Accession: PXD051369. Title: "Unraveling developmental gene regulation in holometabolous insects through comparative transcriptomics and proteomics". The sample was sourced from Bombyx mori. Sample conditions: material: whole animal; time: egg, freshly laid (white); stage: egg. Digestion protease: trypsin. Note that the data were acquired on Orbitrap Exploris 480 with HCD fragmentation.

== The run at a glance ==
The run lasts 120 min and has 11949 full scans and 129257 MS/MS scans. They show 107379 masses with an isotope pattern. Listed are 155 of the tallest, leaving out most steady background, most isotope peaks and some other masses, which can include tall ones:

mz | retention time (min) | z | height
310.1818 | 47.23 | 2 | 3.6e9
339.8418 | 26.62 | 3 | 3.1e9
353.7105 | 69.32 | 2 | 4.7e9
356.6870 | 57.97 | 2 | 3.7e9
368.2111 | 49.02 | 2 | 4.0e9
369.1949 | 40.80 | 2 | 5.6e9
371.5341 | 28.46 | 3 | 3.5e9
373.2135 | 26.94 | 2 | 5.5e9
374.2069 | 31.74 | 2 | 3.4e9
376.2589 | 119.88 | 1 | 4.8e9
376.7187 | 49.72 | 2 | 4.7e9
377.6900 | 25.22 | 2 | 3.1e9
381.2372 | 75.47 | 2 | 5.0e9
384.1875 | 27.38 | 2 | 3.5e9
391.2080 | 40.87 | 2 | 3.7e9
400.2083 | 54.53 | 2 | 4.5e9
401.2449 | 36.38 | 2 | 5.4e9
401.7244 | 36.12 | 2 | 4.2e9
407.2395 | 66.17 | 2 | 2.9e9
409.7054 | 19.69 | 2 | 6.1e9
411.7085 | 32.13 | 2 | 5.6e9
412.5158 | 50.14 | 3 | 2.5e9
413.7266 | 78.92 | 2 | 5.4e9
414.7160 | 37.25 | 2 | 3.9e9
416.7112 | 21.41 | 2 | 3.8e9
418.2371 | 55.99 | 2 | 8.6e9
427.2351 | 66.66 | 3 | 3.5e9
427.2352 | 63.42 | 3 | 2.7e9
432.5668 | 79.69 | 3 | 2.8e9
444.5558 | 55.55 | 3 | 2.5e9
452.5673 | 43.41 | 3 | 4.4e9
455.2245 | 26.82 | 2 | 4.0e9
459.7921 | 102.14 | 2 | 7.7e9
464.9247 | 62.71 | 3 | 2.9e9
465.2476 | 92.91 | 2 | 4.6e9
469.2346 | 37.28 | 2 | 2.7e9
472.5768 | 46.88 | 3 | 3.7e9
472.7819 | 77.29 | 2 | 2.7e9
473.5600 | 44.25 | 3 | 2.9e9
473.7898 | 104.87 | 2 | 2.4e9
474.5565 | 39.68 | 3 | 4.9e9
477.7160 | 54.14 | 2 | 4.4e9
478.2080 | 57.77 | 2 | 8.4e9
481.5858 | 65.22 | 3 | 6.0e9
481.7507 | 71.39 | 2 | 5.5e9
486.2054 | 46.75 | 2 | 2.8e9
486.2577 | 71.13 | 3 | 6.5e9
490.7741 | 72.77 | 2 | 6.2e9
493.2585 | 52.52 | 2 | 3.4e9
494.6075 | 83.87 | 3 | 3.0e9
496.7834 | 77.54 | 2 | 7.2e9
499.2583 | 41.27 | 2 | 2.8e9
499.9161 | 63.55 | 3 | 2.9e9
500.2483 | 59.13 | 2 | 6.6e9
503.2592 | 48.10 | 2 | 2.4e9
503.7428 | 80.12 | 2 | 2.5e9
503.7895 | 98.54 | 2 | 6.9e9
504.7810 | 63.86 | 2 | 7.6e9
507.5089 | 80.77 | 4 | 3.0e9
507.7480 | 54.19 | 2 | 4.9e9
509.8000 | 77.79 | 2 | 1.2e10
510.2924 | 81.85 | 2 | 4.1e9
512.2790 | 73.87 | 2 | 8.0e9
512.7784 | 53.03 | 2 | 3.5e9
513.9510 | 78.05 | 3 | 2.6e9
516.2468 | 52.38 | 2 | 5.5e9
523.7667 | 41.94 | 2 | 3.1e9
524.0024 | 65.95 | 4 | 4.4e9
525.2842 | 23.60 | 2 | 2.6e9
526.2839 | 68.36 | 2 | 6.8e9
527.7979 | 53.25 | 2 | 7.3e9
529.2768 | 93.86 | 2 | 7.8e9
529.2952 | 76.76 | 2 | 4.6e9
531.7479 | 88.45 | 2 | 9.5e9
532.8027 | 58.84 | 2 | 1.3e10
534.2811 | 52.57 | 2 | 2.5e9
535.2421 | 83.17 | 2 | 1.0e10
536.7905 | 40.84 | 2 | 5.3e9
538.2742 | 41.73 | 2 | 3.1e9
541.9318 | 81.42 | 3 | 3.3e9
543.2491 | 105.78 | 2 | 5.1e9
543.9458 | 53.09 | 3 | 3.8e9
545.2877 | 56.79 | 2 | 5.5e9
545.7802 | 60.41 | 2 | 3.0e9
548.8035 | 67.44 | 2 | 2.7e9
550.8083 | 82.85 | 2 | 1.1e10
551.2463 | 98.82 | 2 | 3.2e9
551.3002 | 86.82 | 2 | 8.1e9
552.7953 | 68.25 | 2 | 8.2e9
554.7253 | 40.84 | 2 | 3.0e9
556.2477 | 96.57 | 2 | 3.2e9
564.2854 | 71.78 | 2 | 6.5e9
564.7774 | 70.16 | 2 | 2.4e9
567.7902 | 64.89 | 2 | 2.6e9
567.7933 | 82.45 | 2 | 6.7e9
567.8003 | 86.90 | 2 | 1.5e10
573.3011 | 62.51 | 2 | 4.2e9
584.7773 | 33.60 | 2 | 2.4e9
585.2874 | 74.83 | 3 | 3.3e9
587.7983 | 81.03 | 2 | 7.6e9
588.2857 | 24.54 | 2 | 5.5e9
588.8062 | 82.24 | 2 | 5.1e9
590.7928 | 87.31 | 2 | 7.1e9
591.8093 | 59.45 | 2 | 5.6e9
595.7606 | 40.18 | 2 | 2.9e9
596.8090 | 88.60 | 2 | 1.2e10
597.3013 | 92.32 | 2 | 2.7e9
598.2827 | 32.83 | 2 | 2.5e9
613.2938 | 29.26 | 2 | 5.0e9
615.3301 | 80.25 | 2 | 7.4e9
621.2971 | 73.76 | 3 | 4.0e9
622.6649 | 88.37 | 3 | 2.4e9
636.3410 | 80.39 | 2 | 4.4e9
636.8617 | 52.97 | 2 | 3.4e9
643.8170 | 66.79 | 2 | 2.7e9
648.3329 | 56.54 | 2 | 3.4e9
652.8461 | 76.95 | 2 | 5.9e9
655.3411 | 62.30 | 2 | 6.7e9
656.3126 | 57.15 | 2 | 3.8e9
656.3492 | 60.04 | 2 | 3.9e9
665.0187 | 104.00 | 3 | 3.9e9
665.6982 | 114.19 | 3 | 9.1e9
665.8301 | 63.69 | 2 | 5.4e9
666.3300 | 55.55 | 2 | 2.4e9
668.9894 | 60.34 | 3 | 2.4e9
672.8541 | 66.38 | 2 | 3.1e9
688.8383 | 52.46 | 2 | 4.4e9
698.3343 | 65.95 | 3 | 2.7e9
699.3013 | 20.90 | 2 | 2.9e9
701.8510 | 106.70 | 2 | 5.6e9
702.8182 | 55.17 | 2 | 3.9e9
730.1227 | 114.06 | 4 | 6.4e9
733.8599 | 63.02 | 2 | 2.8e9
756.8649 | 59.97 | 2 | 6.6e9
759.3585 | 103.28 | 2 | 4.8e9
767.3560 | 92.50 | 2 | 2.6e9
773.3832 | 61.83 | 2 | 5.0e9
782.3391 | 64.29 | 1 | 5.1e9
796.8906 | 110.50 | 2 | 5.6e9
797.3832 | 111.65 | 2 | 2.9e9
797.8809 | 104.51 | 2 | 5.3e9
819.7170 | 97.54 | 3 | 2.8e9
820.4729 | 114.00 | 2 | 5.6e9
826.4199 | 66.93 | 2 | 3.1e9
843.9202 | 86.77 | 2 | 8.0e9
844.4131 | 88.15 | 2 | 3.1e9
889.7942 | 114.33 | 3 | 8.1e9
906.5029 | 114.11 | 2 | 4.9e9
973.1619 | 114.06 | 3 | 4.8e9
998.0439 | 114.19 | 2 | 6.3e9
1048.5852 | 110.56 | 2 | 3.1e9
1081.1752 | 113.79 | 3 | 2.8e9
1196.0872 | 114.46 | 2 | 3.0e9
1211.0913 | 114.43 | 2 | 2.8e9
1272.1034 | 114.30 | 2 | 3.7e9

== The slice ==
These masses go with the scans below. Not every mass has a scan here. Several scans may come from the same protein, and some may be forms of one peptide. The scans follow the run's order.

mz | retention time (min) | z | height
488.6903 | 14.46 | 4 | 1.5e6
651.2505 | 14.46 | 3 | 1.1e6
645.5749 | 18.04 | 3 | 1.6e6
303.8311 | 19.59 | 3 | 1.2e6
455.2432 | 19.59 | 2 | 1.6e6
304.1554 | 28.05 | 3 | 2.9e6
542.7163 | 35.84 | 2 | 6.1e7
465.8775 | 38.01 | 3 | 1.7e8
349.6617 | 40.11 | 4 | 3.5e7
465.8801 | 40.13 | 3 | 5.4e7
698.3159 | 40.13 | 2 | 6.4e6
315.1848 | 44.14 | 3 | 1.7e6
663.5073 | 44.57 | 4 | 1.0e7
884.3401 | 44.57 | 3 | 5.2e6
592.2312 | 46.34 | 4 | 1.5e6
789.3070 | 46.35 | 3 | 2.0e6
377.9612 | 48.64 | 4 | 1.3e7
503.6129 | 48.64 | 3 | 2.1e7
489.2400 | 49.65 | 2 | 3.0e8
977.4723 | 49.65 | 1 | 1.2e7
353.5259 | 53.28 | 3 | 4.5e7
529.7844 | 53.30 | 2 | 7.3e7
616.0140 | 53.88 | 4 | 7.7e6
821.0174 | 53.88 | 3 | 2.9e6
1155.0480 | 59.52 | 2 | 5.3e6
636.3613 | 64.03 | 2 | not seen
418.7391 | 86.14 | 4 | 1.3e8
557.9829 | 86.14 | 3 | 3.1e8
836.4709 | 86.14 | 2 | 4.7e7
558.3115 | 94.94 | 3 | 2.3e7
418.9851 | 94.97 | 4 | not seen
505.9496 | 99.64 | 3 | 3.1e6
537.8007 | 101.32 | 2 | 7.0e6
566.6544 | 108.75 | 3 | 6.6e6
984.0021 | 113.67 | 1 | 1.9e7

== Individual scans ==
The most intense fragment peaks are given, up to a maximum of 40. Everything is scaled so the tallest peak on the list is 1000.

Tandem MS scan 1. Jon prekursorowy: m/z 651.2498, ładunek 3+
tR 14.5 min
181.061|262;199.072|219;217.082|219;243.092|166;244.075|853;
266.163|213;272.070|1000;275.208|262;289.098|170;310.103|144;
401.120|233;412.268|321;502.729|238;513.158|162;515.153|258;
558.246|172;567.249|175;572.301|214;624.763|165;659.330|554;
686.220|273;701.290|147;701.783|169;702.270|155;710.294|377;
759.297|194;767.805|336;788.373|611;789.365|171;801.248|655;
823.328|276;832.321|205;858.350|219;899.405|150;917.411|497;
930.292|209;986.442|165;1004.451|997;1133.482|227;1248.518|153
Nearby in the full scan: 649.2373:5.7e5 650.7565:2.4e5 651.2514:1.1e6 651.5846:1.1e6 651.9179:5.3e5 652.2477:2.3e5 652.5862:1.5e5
Matched peaks:
y2 275.208
y3 412.268
y4 572.301
y5 659.330
y6 788.373
y7 917.411
y8 1004.451
y8++ 502.729
y9 1133.482
y9++ 567.249
y10 1248.518
y10++ 624.763
y12++ 710.294
y13++ 767.805
y14++ 832.321
b2 289.098
y7-H2O 899.405
y8-H2O 986.442
y9-H2O++ 558.246
y12-H2O++ 701.290
y12-NH3++ 701.783
y13-NH3++ 759.297
y14-H2O++ 823.328
b2-NH3 272.070
b3-NH3 401.120
b4-H2O 515.153
b6-H2O 686.220
b7-H2O 801.248
b8-H2O 930.292
int(ES-H2O) 199.072
int(ES) 217.082
int(HK) 266.163
Call: QC(cam)EDGNDESEESC(cam)HKK [very strong]
From: Serine protease nudel (692672, A0A8R2C6P3)

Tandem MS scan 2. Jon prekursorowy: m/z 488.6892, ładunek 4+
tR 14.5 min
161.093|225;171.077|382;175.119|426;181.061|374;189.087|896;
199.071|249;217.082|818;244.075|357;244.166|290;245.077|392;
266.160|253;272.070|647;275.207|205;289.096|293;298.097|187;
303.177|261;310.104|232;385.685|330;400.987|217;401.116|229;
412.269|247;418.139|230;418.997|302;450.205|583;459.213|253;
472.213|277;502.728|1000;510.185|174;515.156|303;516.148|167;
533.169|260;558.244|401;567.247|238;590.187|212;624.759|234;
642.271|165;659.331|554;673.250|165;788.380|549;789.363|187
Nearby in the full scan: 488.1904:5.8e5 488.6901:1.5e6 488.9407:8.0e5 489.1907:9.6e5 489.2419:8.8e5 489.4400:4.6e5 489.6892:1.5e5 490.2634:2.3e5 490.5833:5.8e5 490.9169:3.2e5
Same neutral mass as scan 1, in a different charge state and at about the same time. Recurring here: that scan's b2, y2, y3, y5, y6, y8++, y9++ and y10++.
Matched peaks:
y2 275.207
y3 412.269
y5 659.331
y6 788.380
y7++ 459.213
y8++ 502.728
y9++ 567.247
y10++ 624.759
b2 289.096
b3 418.139
b4 533.169
b5 590.187
y6-H2O++ 385.685
y7-H2O++ 450.205
y9-H2O++ 558.244
b2-NH3 272.070
b3-NH3 401.116
b4-H2O 515.156
b4-NH3 516.148
int(ES-CO) 189.087
int(ES-H2O) 199.071
int(ES) 217.082
int(ED) 245.077
int(HK) 266.160
int(C(cam)H) 298.097
Call: QC(cam)EDGNDESEESC(cam)HKK [very strong]
From: Serine protease nudel (692672, A0A8R2C6P3)

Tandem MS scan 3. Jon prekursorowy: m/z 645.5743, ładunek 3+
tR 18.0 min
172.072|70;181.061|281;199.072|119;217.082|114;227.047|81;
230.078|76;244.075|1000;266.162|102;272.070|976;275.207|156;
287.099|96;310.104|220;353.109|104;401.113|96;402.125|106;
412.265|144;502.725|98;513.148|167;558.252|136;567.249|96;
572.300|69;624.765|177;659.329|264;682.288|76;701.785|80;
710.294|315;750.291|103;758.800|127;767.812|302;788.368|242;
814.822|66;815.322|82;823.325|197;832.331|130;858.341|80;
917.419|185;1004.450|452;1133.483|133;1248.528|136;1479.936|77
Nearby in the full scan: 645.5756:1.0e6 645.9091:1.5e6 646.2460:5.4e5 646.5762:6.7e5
Relative to scan 1, the neutral mass is about 17.03 Da lighter. Recurring here: that scan's y8++, y9, y9++, y10, y10++, y12++, y13++ and y14++. Moved by the same mass: scan 1's b2 to 272.070.
Matched peaks:
y2 275.207
y3 412.265
y4 572.300
y5 659.329
y6 788.368
y7 917.419
y8 1004.450
y8++ 502.725
y9 1133.483
y9++ 567.249
y10 1248.528
y10++ 624.765
y12++ 710.294
y13++ 767.812
y14++ 832.331
b2 272.070
b3 401.113
y9-H2O++ 558.252
y12-NH3++ 701.785
y13-H2O++ 758.800
y14-H2O++ 823.325
a2 244.075
int(GN) 172.072
int(ES-H2O) 199.072
int(ES) 217.082
int(ND) 230.078
int(HK) 266.162
int(DGN) 287.099
int(DGND) 402.125
Call: (pyro)-QC(cam)EDGNDESEESC(cam)HKK [very strong]
From: Serine protease nudel (692672, A0A8R2C6P3)

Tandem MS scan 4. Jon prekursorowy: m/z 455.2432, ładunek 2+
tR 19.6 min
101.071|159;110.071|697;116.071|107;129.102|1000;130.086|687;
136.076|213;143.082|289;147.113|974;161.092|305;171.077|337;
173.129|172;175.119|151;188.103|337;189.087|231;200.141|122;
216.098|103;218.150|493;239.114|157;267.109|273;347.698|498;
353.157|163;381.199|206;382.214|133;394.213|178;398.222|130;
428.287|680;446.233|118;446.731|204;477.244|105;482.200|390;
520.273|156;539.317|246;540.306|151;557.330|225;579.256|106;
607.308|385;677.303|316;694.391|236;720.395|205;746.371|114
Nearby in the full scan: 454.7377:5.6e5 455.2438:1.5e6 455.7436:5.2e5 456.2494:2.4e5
Matched peaks:
y1 147.113
y2 218.150
y4 428.287
y5 557.330
y6 694.391
y6++ 347.698
y7++ 398.222
b2 216.098
b3 353.157
b4 482.200
b5 579.256
y1-H2O 129.102
y1-NH3 130.086
y2-H2O 200.141
y5-H2O 539.317
y5-NH3 540.306
a2 188.103
prec-NH3++ 446.731
int(TH) 239.114
int(HE) 267.109
int(HEPL) 477.244
H immonium 110.071
Call: NTHEPLAK [very strong]
From: Serine protease nudel (692672, A0A8R2C6P3)

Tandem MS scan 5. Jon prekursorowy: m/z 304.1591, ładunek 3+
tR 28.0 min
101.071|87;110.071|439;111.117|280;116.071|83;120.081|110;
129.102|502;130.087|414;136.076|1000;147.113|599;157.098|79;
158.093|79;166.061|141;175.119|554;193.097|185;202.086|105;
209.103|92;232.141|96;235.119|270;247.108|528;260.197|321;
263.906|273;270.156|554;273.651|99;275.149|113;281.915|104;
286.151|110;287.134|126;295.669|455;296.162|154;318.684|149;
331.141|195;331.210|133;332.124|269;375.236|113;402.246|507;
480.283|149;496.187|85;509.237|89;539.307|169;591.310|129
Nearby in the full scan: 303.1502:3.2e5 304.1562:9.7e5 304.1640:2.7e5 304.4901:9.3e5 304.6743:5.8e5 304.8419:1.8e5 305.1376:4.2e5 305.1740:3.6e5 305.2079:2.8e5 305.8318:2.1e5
Matched peaks: none
Call: unassigned

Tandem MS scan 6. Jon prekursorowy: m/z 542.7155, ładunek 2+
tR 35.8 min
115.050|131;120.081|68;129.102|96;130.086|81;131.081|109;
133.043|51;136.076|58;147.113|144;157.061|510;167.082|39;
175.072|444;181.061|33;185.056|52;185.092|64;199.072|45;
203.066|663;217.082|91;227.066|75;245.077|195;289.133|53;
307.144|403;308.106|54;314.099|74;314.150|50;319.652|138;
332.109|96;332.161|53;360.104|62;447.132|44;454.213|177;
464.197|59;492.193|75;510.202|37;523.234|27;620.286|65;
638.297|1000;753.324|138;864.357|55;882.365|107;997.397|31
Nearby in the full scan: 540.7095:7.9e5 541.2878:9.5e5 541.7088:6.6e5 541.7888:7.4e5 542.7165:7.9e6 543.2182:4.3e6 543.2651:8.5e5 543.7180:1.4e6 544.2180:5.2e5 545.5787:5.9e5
Matched peaks:
y1 147.113
y2 307.144
y3 454.213
y5 638.297
y5++ 319.652
y6 753.324
y7 882.365
y8 997.397
b2 203.066
b3 332.109
b4 447.132
y1-H2O 129.102
y1-NH3 130.086
y2-H2O 289.133
y4-H2O 523.234
y5-H2O 620.286
y7-H2O 864.357
b2-H2O 185.056
b3-H2O 314.099
a2 175.072
int(PS-H2O) 167.082
int(PS) 185.092
int(DE-CO) 217.082
int(DE-H2O) 227.066
int(DE) 245.077
int(FC(cam)) 308.106
int(PSF-H2O) 314.150
int(PSF) 332.161
int(DED) 360.104
int(PSFC(cam)) 492.193
F immonium 120.081
C(cam) immonium 133.043
Call: SDEDPSFC(cam)K [very strong]
From: Serine protease nudel (692672, A0A8R2C6P3)

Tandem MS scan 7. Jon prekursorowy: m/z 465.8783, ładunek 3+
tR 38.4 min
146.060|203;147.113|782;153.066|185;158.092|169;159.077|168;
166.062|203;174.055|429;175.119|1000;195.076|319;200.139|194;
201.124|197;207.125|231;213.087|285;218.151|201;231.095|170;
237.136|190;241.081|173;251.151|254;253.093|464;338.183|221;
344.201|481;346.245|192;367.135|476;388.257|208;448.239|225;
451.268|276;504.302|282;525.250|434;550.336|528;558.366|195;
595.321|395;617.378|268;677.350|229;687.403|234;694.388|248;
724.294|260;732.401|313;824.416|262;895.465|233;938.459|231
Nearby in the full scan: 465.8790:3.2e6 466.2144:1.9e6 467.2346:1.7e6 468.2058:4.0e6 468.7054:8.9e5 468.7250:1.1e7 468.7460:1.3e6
Matched peaks:
y1 175.119
y5 724.294
y1-NH3 158.092
Call: LC(cam)DGILHC(cam)HDR [weak]
From: Serine protease nudel (692672, A0A8R2C6P3), if the peptide is right

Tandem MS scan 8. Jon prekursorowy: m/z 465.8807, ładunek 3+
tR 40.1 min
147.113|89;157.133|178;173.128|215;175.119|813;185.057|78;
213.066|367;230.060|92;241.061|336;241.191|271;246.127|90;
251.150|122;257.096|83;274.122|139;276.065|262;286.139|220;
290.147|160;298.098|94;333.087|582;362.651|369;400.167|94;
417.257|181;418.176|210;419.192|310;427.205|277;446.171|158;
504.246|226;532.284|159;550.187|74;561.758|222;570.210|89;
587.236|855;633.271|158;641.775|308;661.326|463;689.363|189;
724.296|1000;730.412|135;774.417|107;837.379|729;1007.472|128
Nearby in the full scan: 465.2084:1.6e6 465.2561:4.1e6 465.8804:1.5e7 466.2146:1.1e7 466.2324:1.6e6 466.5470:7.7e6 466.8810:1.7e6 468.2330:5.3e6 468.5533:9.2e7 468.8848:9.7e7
Matched peaks:
y1 175.119
y2 290.147
y3 427.205
y4 587.236
y5 724.296
y5++ 362.651
y6 837.379
y6++ 419.192
y8++ 504.246
y9++ 561.758
y10++ 641.775
b2 274.122
b4 446.171
y4-NH3 570.210
a2 246.127
a4 418.176
int(LH) 251.150
int(C(cam)D) 276.065
int(DGI) 286.139
int(HC(cam)) 298.098
int(C(cam)DG) 333.087
int(HC(cam)HD) 550.187
Call: LC(cam)DGILHC(cam)HDR [very strong]
From: Serine protease nudel (692672, A0A8R2C6P3)

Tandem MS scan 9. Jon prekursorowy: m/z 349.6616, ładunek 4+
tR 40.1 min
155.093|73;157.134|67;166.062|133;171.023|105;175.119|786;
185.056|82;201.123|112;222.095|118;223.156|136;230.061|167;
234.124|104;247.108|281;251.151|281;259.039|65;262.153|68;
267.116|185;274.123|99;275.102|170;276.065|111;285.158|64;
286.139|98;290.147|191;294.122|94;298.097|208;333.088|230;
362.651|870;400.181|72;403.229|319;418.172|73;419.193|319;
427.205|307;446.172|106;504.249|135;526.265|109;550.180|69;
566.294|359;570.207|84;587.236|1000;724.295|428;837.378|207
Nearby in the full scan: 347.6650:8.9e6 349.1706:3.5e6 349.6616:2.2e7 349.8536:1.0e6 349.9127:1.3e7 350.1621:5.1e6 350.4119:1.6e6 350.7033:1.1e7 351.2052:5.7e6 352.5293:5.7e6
Same neutral mass as scan 8, at another charge and at about the same time. The peaks in common include that scan's y2, y3, y4, y5, y5++, y6, y6++ and y8++.
Matched peaks:
y1 175.119
y2 290.147
y3 427.205
y4 587.236
y4++ 294.122
y5 724.295
y5++ 362.651
y6 837.378
y6++ 419.193
y8++ 504.249
b2 274.123
b4 446.172
y4-NH3 570.207
int(LH-CO) 223.156
int(LH) 251.151
int(C(cam)D) 276.065
int(DGI) 286.139
int(HC(cam)) 298.097
int(C(cam)DG) 333.088
int(HC(cam)HD) 550.180
Call: LC(cam)DGILHC(cam)HDR [very strong]
From: Serine protease nudel (692672, A0A8R2C6P3)

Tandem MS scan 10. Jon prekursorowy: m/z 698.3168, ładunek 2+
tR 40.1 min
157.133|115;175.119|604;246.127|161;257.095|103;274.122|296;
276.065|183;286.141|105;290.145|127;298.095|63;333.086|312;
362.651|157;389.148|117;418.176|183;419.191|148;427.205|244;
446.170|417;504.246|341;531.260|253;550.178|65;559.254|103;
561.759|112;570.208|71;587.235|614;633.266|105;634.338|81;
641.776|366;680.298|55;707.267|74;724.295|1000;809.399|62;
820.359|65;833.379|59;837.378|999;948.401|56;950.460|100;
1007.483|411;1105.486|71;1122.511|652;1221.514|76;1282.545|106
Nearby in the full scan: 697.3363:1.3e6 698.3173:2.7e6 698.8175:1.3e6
Same neutral mass as scan 8, in a different charge state and at about the same time. Shared peaks include that scan's y4, y5, y5++, y6, y6++, y8++, y9++ and y10++.
Matched peaks:
y1 175.119
y2 290.145
y3 427.205
y4 587.235
y5 724.295
y5++ 362.651
y6 837.378
y6++ 419.191
y7 950.460
y8 1007.483
y8++ 504.246
y9 1122.511
y9++ 561.759
y10 1282.545
y10++ 641.776
b2 274.122
b3 389.148
b4 446.170
b5 559.254
b7 809.399
b10 1221.514
y4-NH3 570.208
y5-NH3 707.267
y6-NH3 820.359
y9-NH3 1105.486
y10-NH3++ 633.266
a2 246.127
a4 418.176
a5 531.260
int(C(cam)D) 276.065
int(DGI) 286.141
int(HC(cam)) 298.095
int(C(cam)DG) 333.086
int(HC(cam)HD) 550.178
Call: LC(cam)DGILHC(cam)HDR [very strong]
From: Serine protease nudel (692672, A0A8R2C6P3)

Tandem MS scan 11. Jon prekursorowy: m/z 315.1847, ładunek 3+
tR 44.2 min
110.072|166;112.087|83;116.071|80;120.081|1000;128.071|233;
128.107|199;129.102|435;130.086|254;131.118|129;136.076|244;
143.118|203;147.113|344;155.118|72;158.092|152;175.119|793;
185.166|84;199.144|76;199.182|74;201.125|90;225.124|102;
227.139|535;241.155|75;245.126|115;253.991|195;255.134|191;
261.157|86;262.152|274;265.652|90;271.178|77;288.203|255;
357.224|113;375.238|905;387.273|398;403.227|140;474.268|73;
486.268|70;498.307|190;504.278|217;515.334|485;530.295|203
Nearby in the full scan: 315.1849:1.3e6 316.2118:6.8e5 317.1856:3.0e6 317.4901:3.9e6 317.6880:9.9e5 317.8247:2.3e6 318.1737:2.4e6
Matched peaks: none
Call: not identified

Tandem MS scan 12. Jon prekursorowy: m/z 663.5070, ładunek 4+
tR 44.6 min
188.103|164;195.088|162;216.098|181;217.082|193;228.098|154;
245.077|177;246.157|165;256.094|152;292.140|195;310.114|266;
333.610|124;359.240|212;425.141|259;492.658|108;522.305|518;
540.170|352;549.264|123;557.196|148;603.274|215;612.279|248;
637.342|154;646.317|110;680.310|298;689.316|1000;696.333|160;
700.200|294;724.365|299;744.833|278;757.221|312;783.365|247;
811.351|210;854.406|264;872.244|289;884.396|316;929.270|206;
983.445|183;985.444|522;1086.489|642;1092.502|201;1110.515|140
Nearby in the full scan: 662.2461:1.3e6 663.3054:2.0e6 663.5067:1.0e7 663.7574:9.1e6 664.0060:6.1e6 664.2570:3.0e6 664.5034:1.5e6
Matched peaks:
y2 246.157
y3 359.240
y4 522.305
y6 724.365
y7 884.396
y8 985.444
y9 1086.489
y10++ 612.279
y12++ 689.316
y14++ 811.351
b3 310.114
b4 425.141
b5 540.170
b6 700.200
b7 757.221
b8 872.244
b9 929.270
y10-H2O++ 603.274
y12-H2O++ 680.310
y13-H2O++ 744.833
int(GH) 195.088
int(TD) 217.082
int(DE) 245.077
int(PGH) 292.140
Call: DGHDDC(cam)GDGTDEPGHTTC(cam)SDYLAR [very strong]
From: Serine protease nudel (692672, A0A8R2C6P3)

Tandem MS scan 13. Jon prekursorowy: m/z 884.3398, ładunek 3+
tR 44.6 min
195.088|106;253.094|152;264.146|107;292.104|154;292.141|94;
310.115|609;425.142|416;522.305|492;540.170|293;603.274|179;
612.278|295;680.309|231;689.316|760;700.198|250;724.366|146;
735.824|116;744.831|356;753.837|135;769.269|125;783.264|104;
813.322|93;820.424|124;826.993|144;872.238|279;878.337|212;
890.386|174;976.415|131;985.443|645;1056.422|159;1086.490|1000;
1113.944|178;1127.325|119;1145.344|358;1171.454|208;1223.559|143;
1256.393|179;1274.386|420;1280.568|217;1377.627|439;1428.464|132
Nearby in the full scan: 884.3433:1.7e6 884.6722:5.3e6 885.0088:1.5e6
Same neutral mass as scan 12, at another charge and at about the same time. Recurring here: that scan's b5, b6, y4, y6, y8, y9, y10++ and y12++.
Matched peaks:
y4 522.305
y6 724.366
y8 985.443
y9 1086.490
y10 1223.559
y10++ 612.278
y11 1280.568
y12 1377.627
y12++ 689.316
y13++ 753.837
y16++ 890.386
y18++ 976.415
y19++ 1056.422
y20++ 1113.944
y21++ 1171.454
y22+++ 826.993
b3 310.115
b4 425.142
b5 540.170
b6 700.198
b11 1145.344
b12 1274.386
b14 1428.464
b15++ 783.264
y10-H2O++ 603.274
y12-H2O++ 680.309
y13-H2O++ 744.831
b3-H2O 292.104
b11-H2O 1127.325
prec-H2O+++ 878.337
int(GH) 195.088
int(HD) 253.094
int(PGH) 292.141
Call: DGHDDC(cam)GDGTDEPGHTTC(cam)SDYLAR [very strong]
From: Serine protease nudel (692672, A0A8R2C6P3)

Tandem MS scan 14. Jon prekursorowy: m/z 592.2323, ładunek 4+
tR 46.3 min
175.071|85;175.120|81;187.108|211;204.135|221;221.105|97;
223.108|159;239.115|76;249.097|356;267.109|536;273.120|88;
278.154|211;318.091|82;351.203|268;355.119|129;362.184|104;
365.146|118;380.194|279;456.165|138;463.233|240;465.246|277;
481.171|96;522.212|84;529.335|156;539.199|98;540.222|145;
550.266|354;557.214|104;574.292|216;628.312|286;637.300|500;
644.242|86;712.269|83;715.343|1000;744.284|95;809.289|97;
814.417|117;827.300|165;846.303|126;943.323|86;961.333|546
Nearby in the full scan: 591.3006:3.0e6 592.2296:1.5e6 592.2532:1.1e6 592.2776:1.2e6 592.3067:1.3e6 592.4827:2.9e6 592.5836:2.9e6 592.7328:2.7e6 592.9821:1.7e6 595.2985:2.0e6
Matched peaks:
y2 278.154
y4 463.233
y5 550.266
y6 637.300
b2 267.109
b3 380.194
b4 540.222
b6 712.269
b7 827.300
b2-H2O 249.097
b3-H2O 362.184
b4-H2O 522.212
b7-H2O 809.289
a2 239.115
int(SS) 175.071
int(SGQ) 273.120
Call: EHIC(cam)N(deam)GDPFHSGC(cam)GC(cam)SSGQMK [strong]
From: Serine protease nudel (692672, A0A8R2C6P3)

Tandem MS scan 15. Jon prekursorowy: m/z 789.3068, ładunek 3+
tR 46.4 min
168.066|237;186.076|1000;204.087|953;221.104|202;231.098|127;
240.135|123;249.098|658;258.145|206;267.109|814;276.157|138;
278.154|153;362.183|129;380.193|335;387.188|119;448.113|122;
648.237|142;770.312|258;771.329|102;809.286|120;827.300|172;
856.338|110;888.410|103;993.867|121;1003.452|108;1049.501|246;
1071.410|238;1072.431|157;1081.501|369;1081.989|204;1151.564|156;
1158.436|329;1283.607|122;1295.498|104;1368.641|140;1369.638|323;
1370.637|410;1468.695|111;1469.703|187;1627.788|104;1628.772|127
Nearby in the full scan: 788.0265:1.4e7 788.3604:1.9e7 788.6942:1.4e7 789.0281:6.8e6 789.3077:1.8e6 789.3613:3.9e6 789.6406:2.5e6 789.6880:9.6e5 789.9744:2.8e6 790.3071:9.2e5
Same neutral mass as scan 14, at another charge and at about the same time. Shared peaks include scan 14's b2, b3, b7 and y2.
Matched peaks:
y2 278.154
y11 1158.436
y14++ 770.312
y16++ 856.338
y18++ 993.867
b2 267.109
b3 380.193
b7 827.300
b2-H2O 249.098
b3-H2O 362.183
b7-H2O 809.286
int(C(cam)N(deam)GD) 448.113
Call: EHIC(cam)N(deam)GDPFHSGC(cam)GC(cam)SSGQMK [strong]
From: Serine protease nudel (692672, A0A8R2C6P3)

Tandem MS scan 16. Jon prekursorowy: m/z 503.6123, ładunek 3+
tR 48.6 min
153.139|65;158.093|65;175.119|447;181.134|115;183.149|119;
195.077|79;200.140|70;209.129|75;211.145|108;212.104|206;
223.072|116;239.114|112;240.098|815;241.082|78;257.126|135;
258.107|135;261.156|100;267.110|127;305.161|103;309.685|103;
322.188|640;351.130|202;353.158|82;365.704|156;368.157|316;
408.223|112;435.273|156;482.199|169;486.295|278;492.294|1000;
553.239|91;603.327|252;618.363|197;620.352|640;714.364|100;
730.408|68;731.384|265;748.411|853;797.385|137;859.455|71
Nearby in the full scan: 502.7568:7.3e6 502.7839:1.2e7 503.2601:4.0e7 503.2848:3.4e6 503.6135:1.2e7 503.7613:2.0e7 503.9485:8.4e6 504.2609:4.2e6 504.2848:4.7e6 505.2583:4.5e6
Matched peaks:
y2 261.156
y3 408.223
y5 618.363
y5++ 309.685
b3 353.158
b4 482.199
Call: NTHEPLAKPIFNK [strong]
From: Serine protease nudel (692672, A0A8R2C6P3)
Further peaks fit a co-eluting peptide: EQQQGLFR, 2+, precursor 503.26. Ions: y1 175.119, b2 258.107, y2 322.188, y3 435.273, y4 492.294, y5 620.352, y6 748.411

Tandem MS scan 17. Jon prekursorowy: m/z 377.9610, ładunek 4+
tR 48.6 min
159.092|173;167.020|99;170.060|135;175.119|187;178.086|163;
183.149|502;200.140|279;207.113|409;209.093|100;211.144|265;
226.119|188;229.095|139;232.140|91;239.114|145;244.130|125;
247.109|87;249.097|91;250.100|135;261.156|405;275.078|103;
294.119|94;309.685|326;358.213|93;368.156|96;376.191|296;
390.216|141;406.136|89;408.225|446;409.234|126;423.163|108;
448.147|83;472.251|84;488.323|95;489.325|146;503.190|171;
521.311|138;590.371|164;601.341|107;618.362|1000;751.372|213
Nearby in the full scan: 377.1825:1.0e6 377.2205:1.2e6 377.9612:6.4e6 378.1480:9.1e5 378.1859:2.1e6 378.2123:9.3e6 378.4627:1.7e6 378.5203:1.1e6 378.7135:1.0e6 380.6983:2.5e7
Same neutral mass as scan 16, in a different charge state and at about the same time. Recurring here: scan 16's y2, y3, y5 and y5++.
Matched peaks:
y2 261.156
y3 408.225
y4 521.311
y5 618.362
y5++ 309.685
y2-NH3 244.130
y3-H2O 390.216
y5-NH3 601.341
int(PIF) 358.213
int(THE) 368.156
Call: NTHEPLAKPIFNK [strong]
From: Serine protease nudel (692672, A0A8R2C6P3)

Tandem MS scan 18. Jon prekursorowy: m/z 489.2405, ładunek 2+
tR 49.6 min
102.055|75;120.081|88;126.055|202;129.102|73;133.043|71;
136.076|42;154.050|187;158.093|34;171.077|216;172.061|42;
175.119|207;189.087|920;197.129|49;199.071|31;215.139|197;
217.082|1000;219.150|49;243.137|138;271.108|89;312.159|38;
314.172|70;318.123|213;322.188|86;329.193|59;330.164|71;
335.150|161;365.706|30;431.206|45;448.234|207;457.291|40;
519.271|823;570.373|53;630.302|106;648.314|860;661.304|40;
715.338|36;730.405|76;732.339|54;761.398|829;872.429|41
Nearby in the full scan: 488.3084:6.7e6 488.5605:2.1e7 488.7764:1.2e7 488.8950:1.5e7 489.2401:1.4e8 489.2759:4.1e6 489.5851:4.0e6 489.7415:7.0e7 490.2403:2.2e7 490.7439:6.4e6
Matched peaks:
y1 175.119
y2 335.150
y3 448.234
y4 519.271
y5 648.314
y6 761.398
b2 217.082
b3 330.164
y1-NH3 158.093
y2-NH3 318.123
y3-NH3 431.206
y5-H2O 630.302
y7-H2O 872.429
b2-H2O 199.071
b3-H2O 312.159
a2 189.087
int(LEA) 314.172
E immonium 102.055
C(cam) immonium 133.043
Call: SELEAIC(cam)R [very strong]
From: Serine protease nudel (692672, A0A8R2C6P3)

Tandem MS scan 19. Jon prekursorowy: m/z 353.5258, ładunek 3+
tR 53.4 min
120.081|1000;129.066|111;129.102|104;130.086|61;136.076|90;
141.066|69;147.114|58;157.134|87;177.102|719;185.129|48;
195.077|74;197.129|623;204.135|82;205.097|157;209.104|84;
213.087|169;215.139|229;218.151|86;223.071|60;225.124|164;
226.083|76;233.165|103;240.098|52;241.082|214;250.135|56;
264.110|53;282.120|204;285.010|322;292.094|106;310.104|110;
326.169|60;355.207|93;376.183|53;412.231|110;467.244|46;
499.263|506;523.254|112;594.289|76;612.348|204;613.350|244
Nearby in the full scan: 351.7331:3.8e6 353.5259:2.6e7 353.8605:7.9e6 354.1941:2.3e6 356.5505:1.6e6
Matched peaks:
y1 147.114
y2 218.151
y3 355.207
y4 412.231
y5 499.263
y5++ 250.135
y6 612.348
y1-H2O 129.102
y1-NH3 130.086
b2-H2O 225.124
a2 215.139
int(SGH-H2O) 264.110
int(SGH) 282.120
F immonium 120.081
Call: ELGFISGHAK [very strong]
From: Serine protease nudel (692672, A0A8R2C6P3)

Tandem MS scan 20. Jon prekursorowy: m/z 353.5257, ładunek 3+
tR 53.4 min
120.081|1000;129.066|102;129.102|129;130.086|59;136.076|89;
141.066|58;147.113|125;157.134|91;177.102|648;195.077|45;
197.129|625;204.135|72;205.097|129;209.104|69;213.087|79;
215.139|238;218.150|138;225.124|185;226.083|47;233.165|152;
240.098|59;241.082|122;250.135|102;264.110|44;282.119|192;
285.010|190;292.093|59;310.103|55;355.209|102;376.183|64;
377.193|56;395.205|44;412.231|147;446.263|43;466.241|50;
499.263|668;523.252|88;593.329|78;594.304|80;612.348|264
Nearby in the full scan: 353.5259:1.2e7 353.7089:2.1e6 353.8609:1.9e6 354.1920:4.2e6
Same precursor as scan 19 and at about the same time. The peaks in common include scan 19's y1, y2, y3, y4, y5, y5++ and y6.
Matched peaks:
y1 147.113
y2 218.150
y3 355.209
y4 412.231
y5 499.263
y5++ 250.135
y6 612.348
y1-H2O 129.102
y1-NH3 130.086
y4-NH3 395.205
b2-H2O 225.124
a2 215.139
int(GF-CO) 177.102
int(GF) 205.097
int(HA) 209.104
int(SGH-H2O) 264.110
int(SGH) 282.119
F immonium 120.081
Call: ELGFISGHAK [very strong]
From: Serine protease nudel (692672, A0A8R2C6P3)

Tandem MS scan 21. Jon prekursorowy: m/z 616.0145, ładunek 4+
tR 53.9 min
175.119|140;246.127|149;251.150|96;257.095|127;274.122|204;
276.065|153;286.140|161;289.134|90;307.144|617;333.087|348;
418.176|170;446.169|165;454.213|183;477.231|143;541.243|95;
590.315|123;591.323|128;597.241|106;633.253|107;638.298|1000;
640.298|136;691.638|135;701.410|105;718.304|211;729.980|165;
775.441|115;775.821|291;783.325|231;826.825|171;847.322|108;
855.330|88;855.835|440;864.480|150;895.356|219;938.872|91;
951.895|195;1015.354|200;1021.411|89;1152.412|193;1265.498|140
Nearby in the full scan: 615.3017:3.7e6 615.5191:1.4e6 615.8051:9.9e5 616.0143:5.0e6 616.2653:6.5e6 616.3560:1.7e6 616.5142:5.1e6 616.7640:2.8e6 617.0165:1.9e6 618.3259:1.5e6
Against scan 8, the neutral mass is about 1065.41 Da heavier. Recurring here: scan 8's b2 and b4. Moved by the same mass, divided by the ion's charge: that scan's y5++ to 895.356 (y14++ here), y6++ to 951.895 (y15++ here).
Matched peaks:
y2 307.144
y3 454.213
y4 541.243
y5 638.298
y13++ 826.825
y14++ 895.356
y14+++ 597.241
y15++ 951.895
y17+++ 691.638
y18+++ 729.980
y19+++ 783.325
b2 274.122
b4 446.169
y2-H2O 289.134
a2 246.127
a4 418.176
int(LH) 251.150
int(C(cam)D) 276.065
int(DGI) 286.140
int(C(cam)DG) 333.087
Call: LC(cam)DGILHC(cam)HDRSDEDPSFC(cam)K [very strong]
From: Serine protease nudel (692672, A0A8R2C6P3)

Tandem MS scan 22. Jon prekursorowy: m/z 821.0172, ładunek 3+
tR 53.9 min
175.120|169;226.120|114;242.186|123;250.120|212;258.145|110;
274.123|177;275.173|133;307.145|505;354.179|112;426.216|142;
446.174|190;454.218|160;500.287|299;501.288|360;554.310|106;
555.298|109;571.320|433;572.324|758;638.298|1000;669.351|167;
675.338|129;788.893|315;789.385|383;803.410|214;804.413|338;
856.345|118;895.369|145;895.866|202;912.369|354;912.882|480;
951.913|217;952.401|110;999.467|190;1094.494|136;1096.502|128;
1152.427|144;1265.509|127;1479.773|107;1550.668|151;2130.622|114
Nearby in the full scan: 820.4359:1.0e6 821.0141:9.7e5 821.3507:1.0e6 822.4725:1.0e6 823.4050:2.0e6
Same neutral mass as scan 21, at another charge and at about the same time. Shared peaks include scan 21's b2, b4, y2, y3, y5, y14++ and y15++.
Matched peaks:
y2 307.145
y3 454.218
y5 638.298
y14++ 895.369
y15++ 951.913
b2 274.123
b4 446.174
b15++ 912.369
b16-NH3++ 952.401
y14++ iso1 895.866
Call: LC(cam)DGILHC(cam)HDRSDEDPSFC(cam)K [strong]
From: Serine protease nudel (692672, A0A8R2C6P3)

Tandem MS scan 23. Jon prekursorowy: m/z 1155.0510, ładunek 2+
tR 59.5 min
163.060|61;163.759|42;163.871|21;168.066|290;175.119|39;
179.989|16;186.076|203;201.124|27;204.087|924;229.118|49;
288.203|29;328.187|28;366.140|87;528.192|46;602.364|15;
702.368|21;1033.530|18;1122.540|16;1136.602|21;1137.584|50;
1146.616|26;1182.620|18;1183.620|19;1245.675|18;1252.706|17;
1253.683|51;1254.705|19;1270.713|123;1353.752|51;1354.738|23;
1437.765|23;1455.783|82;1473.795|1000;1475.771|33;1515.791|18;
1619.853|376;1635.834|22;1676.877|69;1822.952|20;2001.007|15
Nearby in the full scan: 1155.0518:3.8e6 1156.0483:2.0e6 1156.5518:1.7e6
Matched peaks:
y1 175.119
y2 288.203
y5 602.364
b2 229.118
b3 328.187
a2 201.124
ox HexNAc-2H2O 168.066
ox HexNAc-H2O 186.076
ox HexNAc 204.087
ox HexHexNAc 366.140
ox Hex2HexNAc 528.192
Y0 1270.713
Y1 1473.795
Y1+Fuc 1619.853
Y2 1676.877
Call: EVVLNN(HexNAc2Hex3Fuc1)NTVIR [strong]
From: Serine protease nudel (692672, A0A8R2C6P3)

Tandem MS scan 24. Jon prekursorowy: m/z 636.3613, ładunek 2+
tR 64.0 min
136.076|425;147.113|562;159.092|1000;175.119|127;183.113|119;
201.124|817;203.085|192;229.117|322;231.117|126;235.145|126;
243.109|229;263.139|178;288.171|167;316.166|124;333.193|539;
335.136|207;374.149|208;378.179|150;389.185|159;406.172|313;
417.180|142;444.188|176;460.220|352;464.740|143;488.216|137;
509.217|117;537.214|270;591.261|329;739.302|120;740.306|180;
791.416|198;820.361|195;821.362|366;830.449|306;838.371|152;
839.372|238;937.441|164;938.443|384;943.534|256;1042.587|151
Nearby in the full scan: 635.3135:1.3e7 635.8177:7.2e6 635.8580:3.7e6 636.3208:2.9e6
Matched peaks:
y1 175.119
y7 830.449
y8 943.534
b2 229.117
a2 201.124
Call: EVVLNNNTVIR picked at isotope +1 [moderate]
From: Serine protease nudel (692672, A0A8R2C6P3), if the peptide is right

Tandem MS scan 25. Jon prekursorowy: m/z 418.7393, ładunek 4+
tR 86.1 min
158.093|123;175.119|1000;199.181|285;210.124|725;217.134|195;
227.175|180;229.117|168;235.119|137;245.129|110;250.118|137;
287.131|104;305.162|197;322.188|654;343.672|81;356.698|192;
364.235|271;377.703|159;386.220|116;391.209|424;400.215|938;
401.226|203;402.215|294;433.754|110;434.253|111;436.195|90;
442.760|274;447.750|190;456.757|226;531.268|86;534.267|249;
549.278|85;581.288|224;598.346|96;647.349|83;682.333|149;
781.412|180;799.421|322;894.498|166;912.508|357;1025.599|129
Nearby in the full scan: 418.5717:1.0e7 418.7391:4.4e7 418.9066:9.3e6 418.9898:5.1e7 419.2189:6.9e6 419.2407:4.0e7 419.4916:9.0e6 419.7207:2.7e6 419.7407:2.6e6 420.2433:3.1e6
Matched peaks:
y1 175.119
y2 322.188
y3++ 210.124
y4 534.267
y5 647.349
b2 227.175
b3 364.235
b5 598.346
b6++ 356.698
b7 799.421
b7++ 400.215
b8 912.508
b8++ 456.757
b9 1025.599
y1-NH3 158.093
y2-NH3 305.162
y3-NH3 402.215
b7-H2O 781.412
b7-H2O++ 391.209
b8-H2O 894.498
b8-H2O++ 447.750
a2 199.181
int(PF-CO) 217.134
int(LD) 229.117
int(HP) 235.119
int(PF) 245.129
int(PHNS) 436.195
int(PHNSL) 549.278
Call: ILHPHNSLLLDPFR [very strong]
From: Serine protease nudel (692672, A0A8R2C6P3)

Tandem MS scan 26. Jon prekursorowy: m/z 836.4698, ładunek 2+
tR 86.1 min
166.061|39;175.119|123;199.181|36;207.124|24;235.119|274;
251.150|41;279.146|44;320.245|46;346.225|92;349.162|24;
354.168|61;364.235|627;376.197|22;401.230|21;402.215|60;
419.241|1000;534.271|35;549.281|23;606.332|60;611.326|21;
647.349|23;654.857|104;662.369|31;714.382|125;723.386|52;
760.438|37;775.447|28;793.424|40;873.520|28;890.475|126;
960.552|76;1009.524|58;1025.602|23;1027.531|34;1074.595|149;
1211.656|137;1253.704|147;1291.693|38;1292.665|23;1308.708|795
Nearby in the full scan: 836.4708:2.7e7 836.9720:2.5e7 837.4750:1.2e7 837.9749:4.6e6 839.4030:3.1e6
Same neutral mass as scan 25, in a different charge state and at about the same time. Recurring here: that scan's b3, y1, y4 and y5.
Matched peaks:
y1 175.119
y3 419.241
y4 534.271
y5 647.349
y6 760.438
y7 873.520
y8 960.552
y9 1074.595
y10 1211.656
y10++ 606.332
y11 1308.708
y11++ 654.857
y12++ 723.386
b3 364.235
b11 1253.704
y3-H2O 401.230
y3-NH3 402.215
y11-NH3 1291.693
y12-H2O++ 714.382
b3-H2O 346.225
a2 199.181
int(HP-CO) 207.124
int(HP) 235.119
int(LH) 251.150
int(PHN) 349.162
int(PHNSL) 549.281
Call: ILHPHNSLLLDPFR [very strong]
From: Serine protease nudel (692672, A0A8R2C6P3)

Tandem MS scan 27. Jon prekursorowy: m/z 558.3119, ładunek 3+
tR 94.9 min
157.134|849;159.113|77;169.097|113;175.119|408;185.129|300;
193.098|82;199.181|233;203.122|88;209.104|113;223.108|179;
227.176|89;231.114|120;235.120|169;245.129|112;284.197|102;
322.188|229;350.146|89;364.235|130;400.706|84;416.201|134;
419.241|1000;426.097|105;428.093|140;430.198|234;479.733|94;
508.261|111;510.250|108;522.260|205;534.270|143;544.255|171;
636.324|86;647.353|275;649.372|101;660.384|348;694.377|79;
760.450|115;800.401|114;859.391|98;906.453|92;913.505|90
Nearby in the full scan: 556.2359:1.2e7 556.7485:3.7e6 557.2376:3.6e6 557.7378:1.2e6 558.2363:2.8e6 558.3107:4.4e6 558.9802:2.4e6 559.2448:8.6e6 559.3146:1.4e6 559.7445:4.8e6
Against scan 25, this peptide measures about 0.99 Da heavier. Shared peaks include that scan's b2, b3, y1, y2, y4 and y5. Shifted by that mass, divided by the ion's charge: scan 25's b7 to 800.401, b7++ to 400.706, b8 to 913.505.
Matched peaks:
y1 175.119
y2 322.188
y3 419.241
y4 534.270
y5 647.353
b2 227.176
b3 364.235
b7 800.401
b7++ 400.706
b8 913.505
a2 199.181
int(PHN(deam)) 350.146
Call: ILHPHN(deam)SLLLDPFR [strong]
From: Serine protease nudel (692672, A0A8R2C6P3)

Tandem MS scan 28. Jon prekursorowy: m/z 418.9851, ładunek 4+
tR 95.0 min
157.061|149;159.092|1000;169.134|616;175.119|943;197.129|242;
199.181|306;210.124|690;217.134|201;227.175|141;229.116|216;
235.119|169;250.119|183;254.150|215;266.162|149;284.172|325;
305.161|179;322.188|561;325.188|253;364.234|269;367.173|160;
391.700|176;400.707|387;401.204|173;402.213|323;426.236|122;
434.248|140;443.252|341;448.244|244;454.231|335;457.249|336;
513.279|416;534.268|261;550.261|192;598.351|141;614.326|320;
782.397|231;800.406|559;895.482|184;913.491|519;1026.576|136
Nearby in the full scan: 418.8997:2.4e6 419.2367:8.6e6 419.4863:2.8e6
The same neutral mass as scan 27, at another charge and at about the same time. Shared peaks include that scan's b2, b3, b7, b7++, b8, y1, y2 and y4.
Matched peaks:
y1 175.119
y2 322.188
y3++ 210.124
y4 534.268
b2 227.175
b3 364.234
b5 598.351
b7 800.406
b7++ 400.707
b8 913.491
b8++ 457.249
b9 1026.576
y2-NH3 305.161
y3-NH3 402.213
b7-H2O 782.397
b7-H2O++ 391.700
b8-H2O 895.482
b8-H2O++ 448.244
a2 199.181
int(HP) 235.119
int(PHN(deam)SL) 550.261
Call: ILHPHN(deam)SLLLDPFR [strong]
From: Serine protease nudel (692672, A0A8R2C6P3)

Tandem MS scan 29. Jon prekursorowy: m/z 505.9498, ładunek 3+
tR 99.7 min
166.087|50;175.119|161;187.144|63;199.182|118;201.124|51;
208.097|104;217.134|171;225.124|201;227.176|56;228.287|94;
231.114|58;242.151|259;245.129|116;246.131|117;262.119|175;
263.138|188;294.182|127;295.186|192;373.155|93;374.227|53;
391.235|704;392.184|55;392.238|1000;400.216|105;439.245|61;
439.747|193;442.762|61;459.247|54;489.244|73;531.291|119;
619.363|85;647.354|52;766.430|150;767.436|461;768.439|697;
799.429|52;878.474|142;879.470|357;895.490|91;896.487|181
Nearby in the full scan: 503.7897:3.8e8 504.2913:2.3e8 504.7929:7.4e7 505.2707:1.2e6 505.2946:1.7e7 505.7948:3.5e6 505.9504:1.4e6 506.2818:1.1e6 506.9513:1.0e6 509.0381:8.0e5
Against scan 25, this peptide measures about 156.10 Da lighter. Recurring here: scan 25's b2, b7 and b7++. Moved by the same mass: that scan's y2 to 166.087 (y1 here).
Matched peaks:
y1 166.087
y2 263.138
b2 227.176
b7 799.429
b7++ 400.216
y2-H2O 245.129
b8-NH3 895.490
a2 199.182
Call: ILHPHNSLLLDPF [moderate]
From: Serine protease nudel (692672, A0A8R2C6P3), if the peptide is right

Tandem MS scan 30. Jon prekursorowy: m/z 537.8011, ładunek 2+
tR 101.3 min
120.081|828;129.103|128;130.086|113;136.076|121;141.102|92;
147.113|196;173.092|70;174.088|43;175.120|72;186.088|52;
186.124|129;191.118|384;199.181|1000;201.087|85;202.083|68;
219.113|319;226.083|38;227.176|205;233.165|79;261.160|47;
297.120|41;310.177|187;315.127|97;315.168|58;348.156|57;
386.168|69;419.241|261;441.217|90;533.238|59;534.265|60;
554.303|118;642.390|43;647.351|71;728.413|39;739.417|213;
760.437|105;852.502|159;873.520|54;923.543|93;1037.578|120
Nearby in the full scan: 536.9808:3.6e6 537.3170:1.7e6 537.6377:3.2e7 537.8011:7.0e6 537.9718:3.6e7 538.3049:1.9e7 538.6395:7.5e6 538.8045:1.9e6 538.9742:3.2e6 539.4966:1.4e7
Relative to scan 26, the neutral mass is about 597.34 Da lighter. The peaks in common include scan 26's y1, y3, y4, y5, y6 and y7.
Matched peaks:
y1 175.120
y3 419.241
y4 534.265
y5 647.351
y6 760.437
y7 873.520
b2 202.083
b3 315.168
a2 174.088
F immonium 120.081
Call: NSLLLDPFR [very strong]
From: Serine protease nudel (692672, A0A8R2C6P3)

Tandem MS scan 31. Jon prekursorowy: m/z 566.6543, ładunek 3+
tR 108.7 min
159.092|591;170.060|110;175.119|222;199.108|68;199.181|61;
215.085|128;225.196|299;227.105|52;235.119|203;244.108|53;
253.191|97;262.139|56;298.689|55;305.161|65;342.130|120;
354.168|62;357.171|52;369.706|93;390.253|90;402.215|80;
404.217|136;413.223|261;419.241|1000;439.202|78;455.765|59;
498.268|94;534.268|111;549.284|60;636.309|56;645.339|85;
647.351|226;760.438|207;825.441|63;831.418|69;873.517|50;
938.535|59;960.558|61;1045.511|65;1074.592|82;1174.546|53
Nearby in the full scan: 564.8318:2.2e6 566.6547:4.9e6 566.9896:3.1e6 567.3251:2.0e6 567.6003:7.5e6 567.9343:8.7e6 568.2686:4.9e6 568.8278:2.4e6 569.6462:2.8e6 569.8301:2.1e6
Against scan 25, the neutral mass is about 26.01 Da heavier. Shared peaks include that scan's y1, y4 and y5. Moved by the same mass, divided by the ion's charge: scan 25's b2 to 253.191, b3 to 390.253, b6++ to 369.706, b7 to 825.441, b7++ to 413.223.
Matched peaks:
y1 175.119
y3 419.241
y4 534.268
y5 647.351
y6 760.438
y7 873.517
y8 960.558
y9 1074.592
b2 253.191
b3 390.253
b6++ 369.706
b7 825.441
b7++ 413.223
y2-NH3 305.161
y3-NH3 402.215
b7-H2O++ 404.217
a2 225.196
int(HP) 235.119
Call: (+26)-ILHPHNSLLLDPFR [strong]
From: Serine protease nudel (692672, A0A8R2C6P3)

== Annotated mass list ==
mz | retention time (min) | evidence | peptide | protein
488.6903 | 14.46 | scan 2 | QC(cam)EDGNDESEESC(cam)HKK | Serine protease nudel (A0A8R2C6P3)
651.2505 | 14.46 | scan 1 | QC(cam)EDGNDESEESC(cam)HKK | Serine protease nudel (A0A8R2C6P3)
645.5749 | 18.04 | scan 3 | (pyro)-QC(cam)EDGNDESEESC(cam)HKK | Serine protease nudel (A0A8R2C6P3)
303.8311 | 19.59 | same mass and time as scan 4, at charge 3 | NTHEPLAK | Serine protease nudel (A0A8R2C6P3)
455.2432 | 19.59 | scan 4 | NTHEPLAK | Serine protease nudel (A0A8R2C6P3)
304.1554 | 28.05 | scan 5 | unlabelled | -
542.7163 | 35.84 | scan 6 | SDEDPSFC(cam)K | Serine protease nudel (A0A8R2C6P3)
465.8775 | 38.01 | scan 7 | LC(cam)DGILHC(cam)HDR (uncertain) | Serine protease nudel (A0A8R2C6P3), if the peptide is right
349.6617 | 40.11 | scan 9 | LC(cam)DGILHC(cam)HDR | Serine protease nudel (A0A8R2C6P3)
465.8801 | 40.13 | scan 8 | LC(cam)DGILHC(cam)HDR | Serine protease nudel (A0A8R2C6P3)
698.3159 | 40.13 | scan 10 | LC(cam)DGILHC(cam)HDR | Serine protease nudel (A0A8R2C6P3)
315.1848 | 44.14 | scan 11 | unlabelled | -
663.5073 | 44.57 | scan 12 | DGHDDC(cam)GDGTDEPGHTTC(cam)SDYLAR | Serine protease nudel (A0A8R2C6P3)
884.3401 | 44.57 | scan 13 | DGHDDC(cam)GDGTDEPGHTTC(cam)SDYLAR | Serine protease nudel (A0A8R2C6P3)
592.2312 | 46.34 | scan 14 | EHIC(cam)N(deam)GDPFHSGC(cam)GC(cam)SSGQMK | Serine protease nudel (A0A8R2C6P3)
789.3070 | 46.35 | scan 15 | EHIC(cam)N(deam)GDPFHSGC(cam)GC(cam)SSGQMK | Serine protease nudel (A0A8R2C6P3)
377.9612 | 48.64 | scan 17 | NTHEPLAKPIFNK | Serine protease nudel (A0A8R2C6P3)
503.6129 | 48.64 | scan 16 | NTHEPLAKPIFNK | Serine protease nudel (A0A8R2C6P3)
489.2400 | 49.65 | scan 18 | SELEAIC(cam)R | Serine protease nudel (A0A8R2C6P3)
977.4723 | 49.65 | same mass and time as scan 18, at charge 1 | SELEAIC(cam)R | Serine protease nudel (A0A8R2C6P3)
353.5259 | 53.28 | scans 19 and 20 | ELGFISGHAK | Serine protease nudel (A0A8R2C6P3)
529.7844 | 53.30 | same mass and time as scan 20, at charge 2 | ELGFISGHAK | Serine protease nudel (A0A8R2C6P3)
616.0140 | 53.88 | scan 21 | LC(cam)DGILHC(cam)HDRSDEDPSFC(cam)K | Serine protease nudel (A0A8R2C6P3)
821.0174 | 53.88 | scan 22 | LC(cam)DGILHC(cam)HDRSDEDPSFC(cam)K | Serine protease nudel (A0A8R2C6P3)
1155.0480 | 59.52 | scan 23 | EVVLNN(HexNAc2Hex3Fuc1)NTVIR | Serine protease nudel (A0A8R2C6P3)
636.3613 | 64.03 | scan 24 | EVVLNNNTVIR picked at isotope +1 (uncertain) | Serine protease nudel (A0A8R2C6P3), if the peptide is right
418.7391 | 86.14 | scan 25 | ILHPHNSLLLDPFR | Serine protease nudel (A0A8R2C6P3)
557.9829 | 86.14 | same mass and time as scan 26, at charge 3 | ILHPHNSLLLDPFR | Serine protease nudel (A0A8R2C6P3)
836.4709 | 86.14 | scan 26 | ILHPHNSLLLDPFR | Serine protease nudel (A0A8R2C6P3)
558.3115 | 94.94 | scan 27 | ILHPHN(deam)SLLLDPFR | Serine protease nudel (A0A8R2C6P3)
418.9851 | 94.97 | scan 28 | ILHPHN(deam)SLLLDPFR | Serine protease nudel (A0A8R2C6P3)
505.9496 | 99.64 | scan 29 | ILHPHNSLLLDPF (uncertain) | Serine protease nudel (A0A8R2C6P3), if the peptide is right
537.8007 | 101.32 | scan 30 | NSLLLDPFR | Serine protease nudel (A0A8R2C6P3)
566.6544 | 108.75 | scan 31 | (+26)-ILHPHNSLLLDPFR | Serine protease nudel (A0A8R2C6P3)
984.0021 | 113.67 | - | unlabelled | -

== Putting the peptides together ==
- Scans 1, 2, 3, 4, 6, 8, 9, 10, 12, 13, 14, 15, 16, 17, 18, 19, 20, 21, 22, 23, 25, 26, 27, 28, 30 and 31: 13 peptides of Serine protease nudel (692672, A0A8R2C6P3). These scans cover residues 1762-1798, 1812-1835, 1841-1860, 1938-1955, 1962-1986 and 1989-2001 of its 2014 residues. Scans 7, 24 and 29 may belong here too.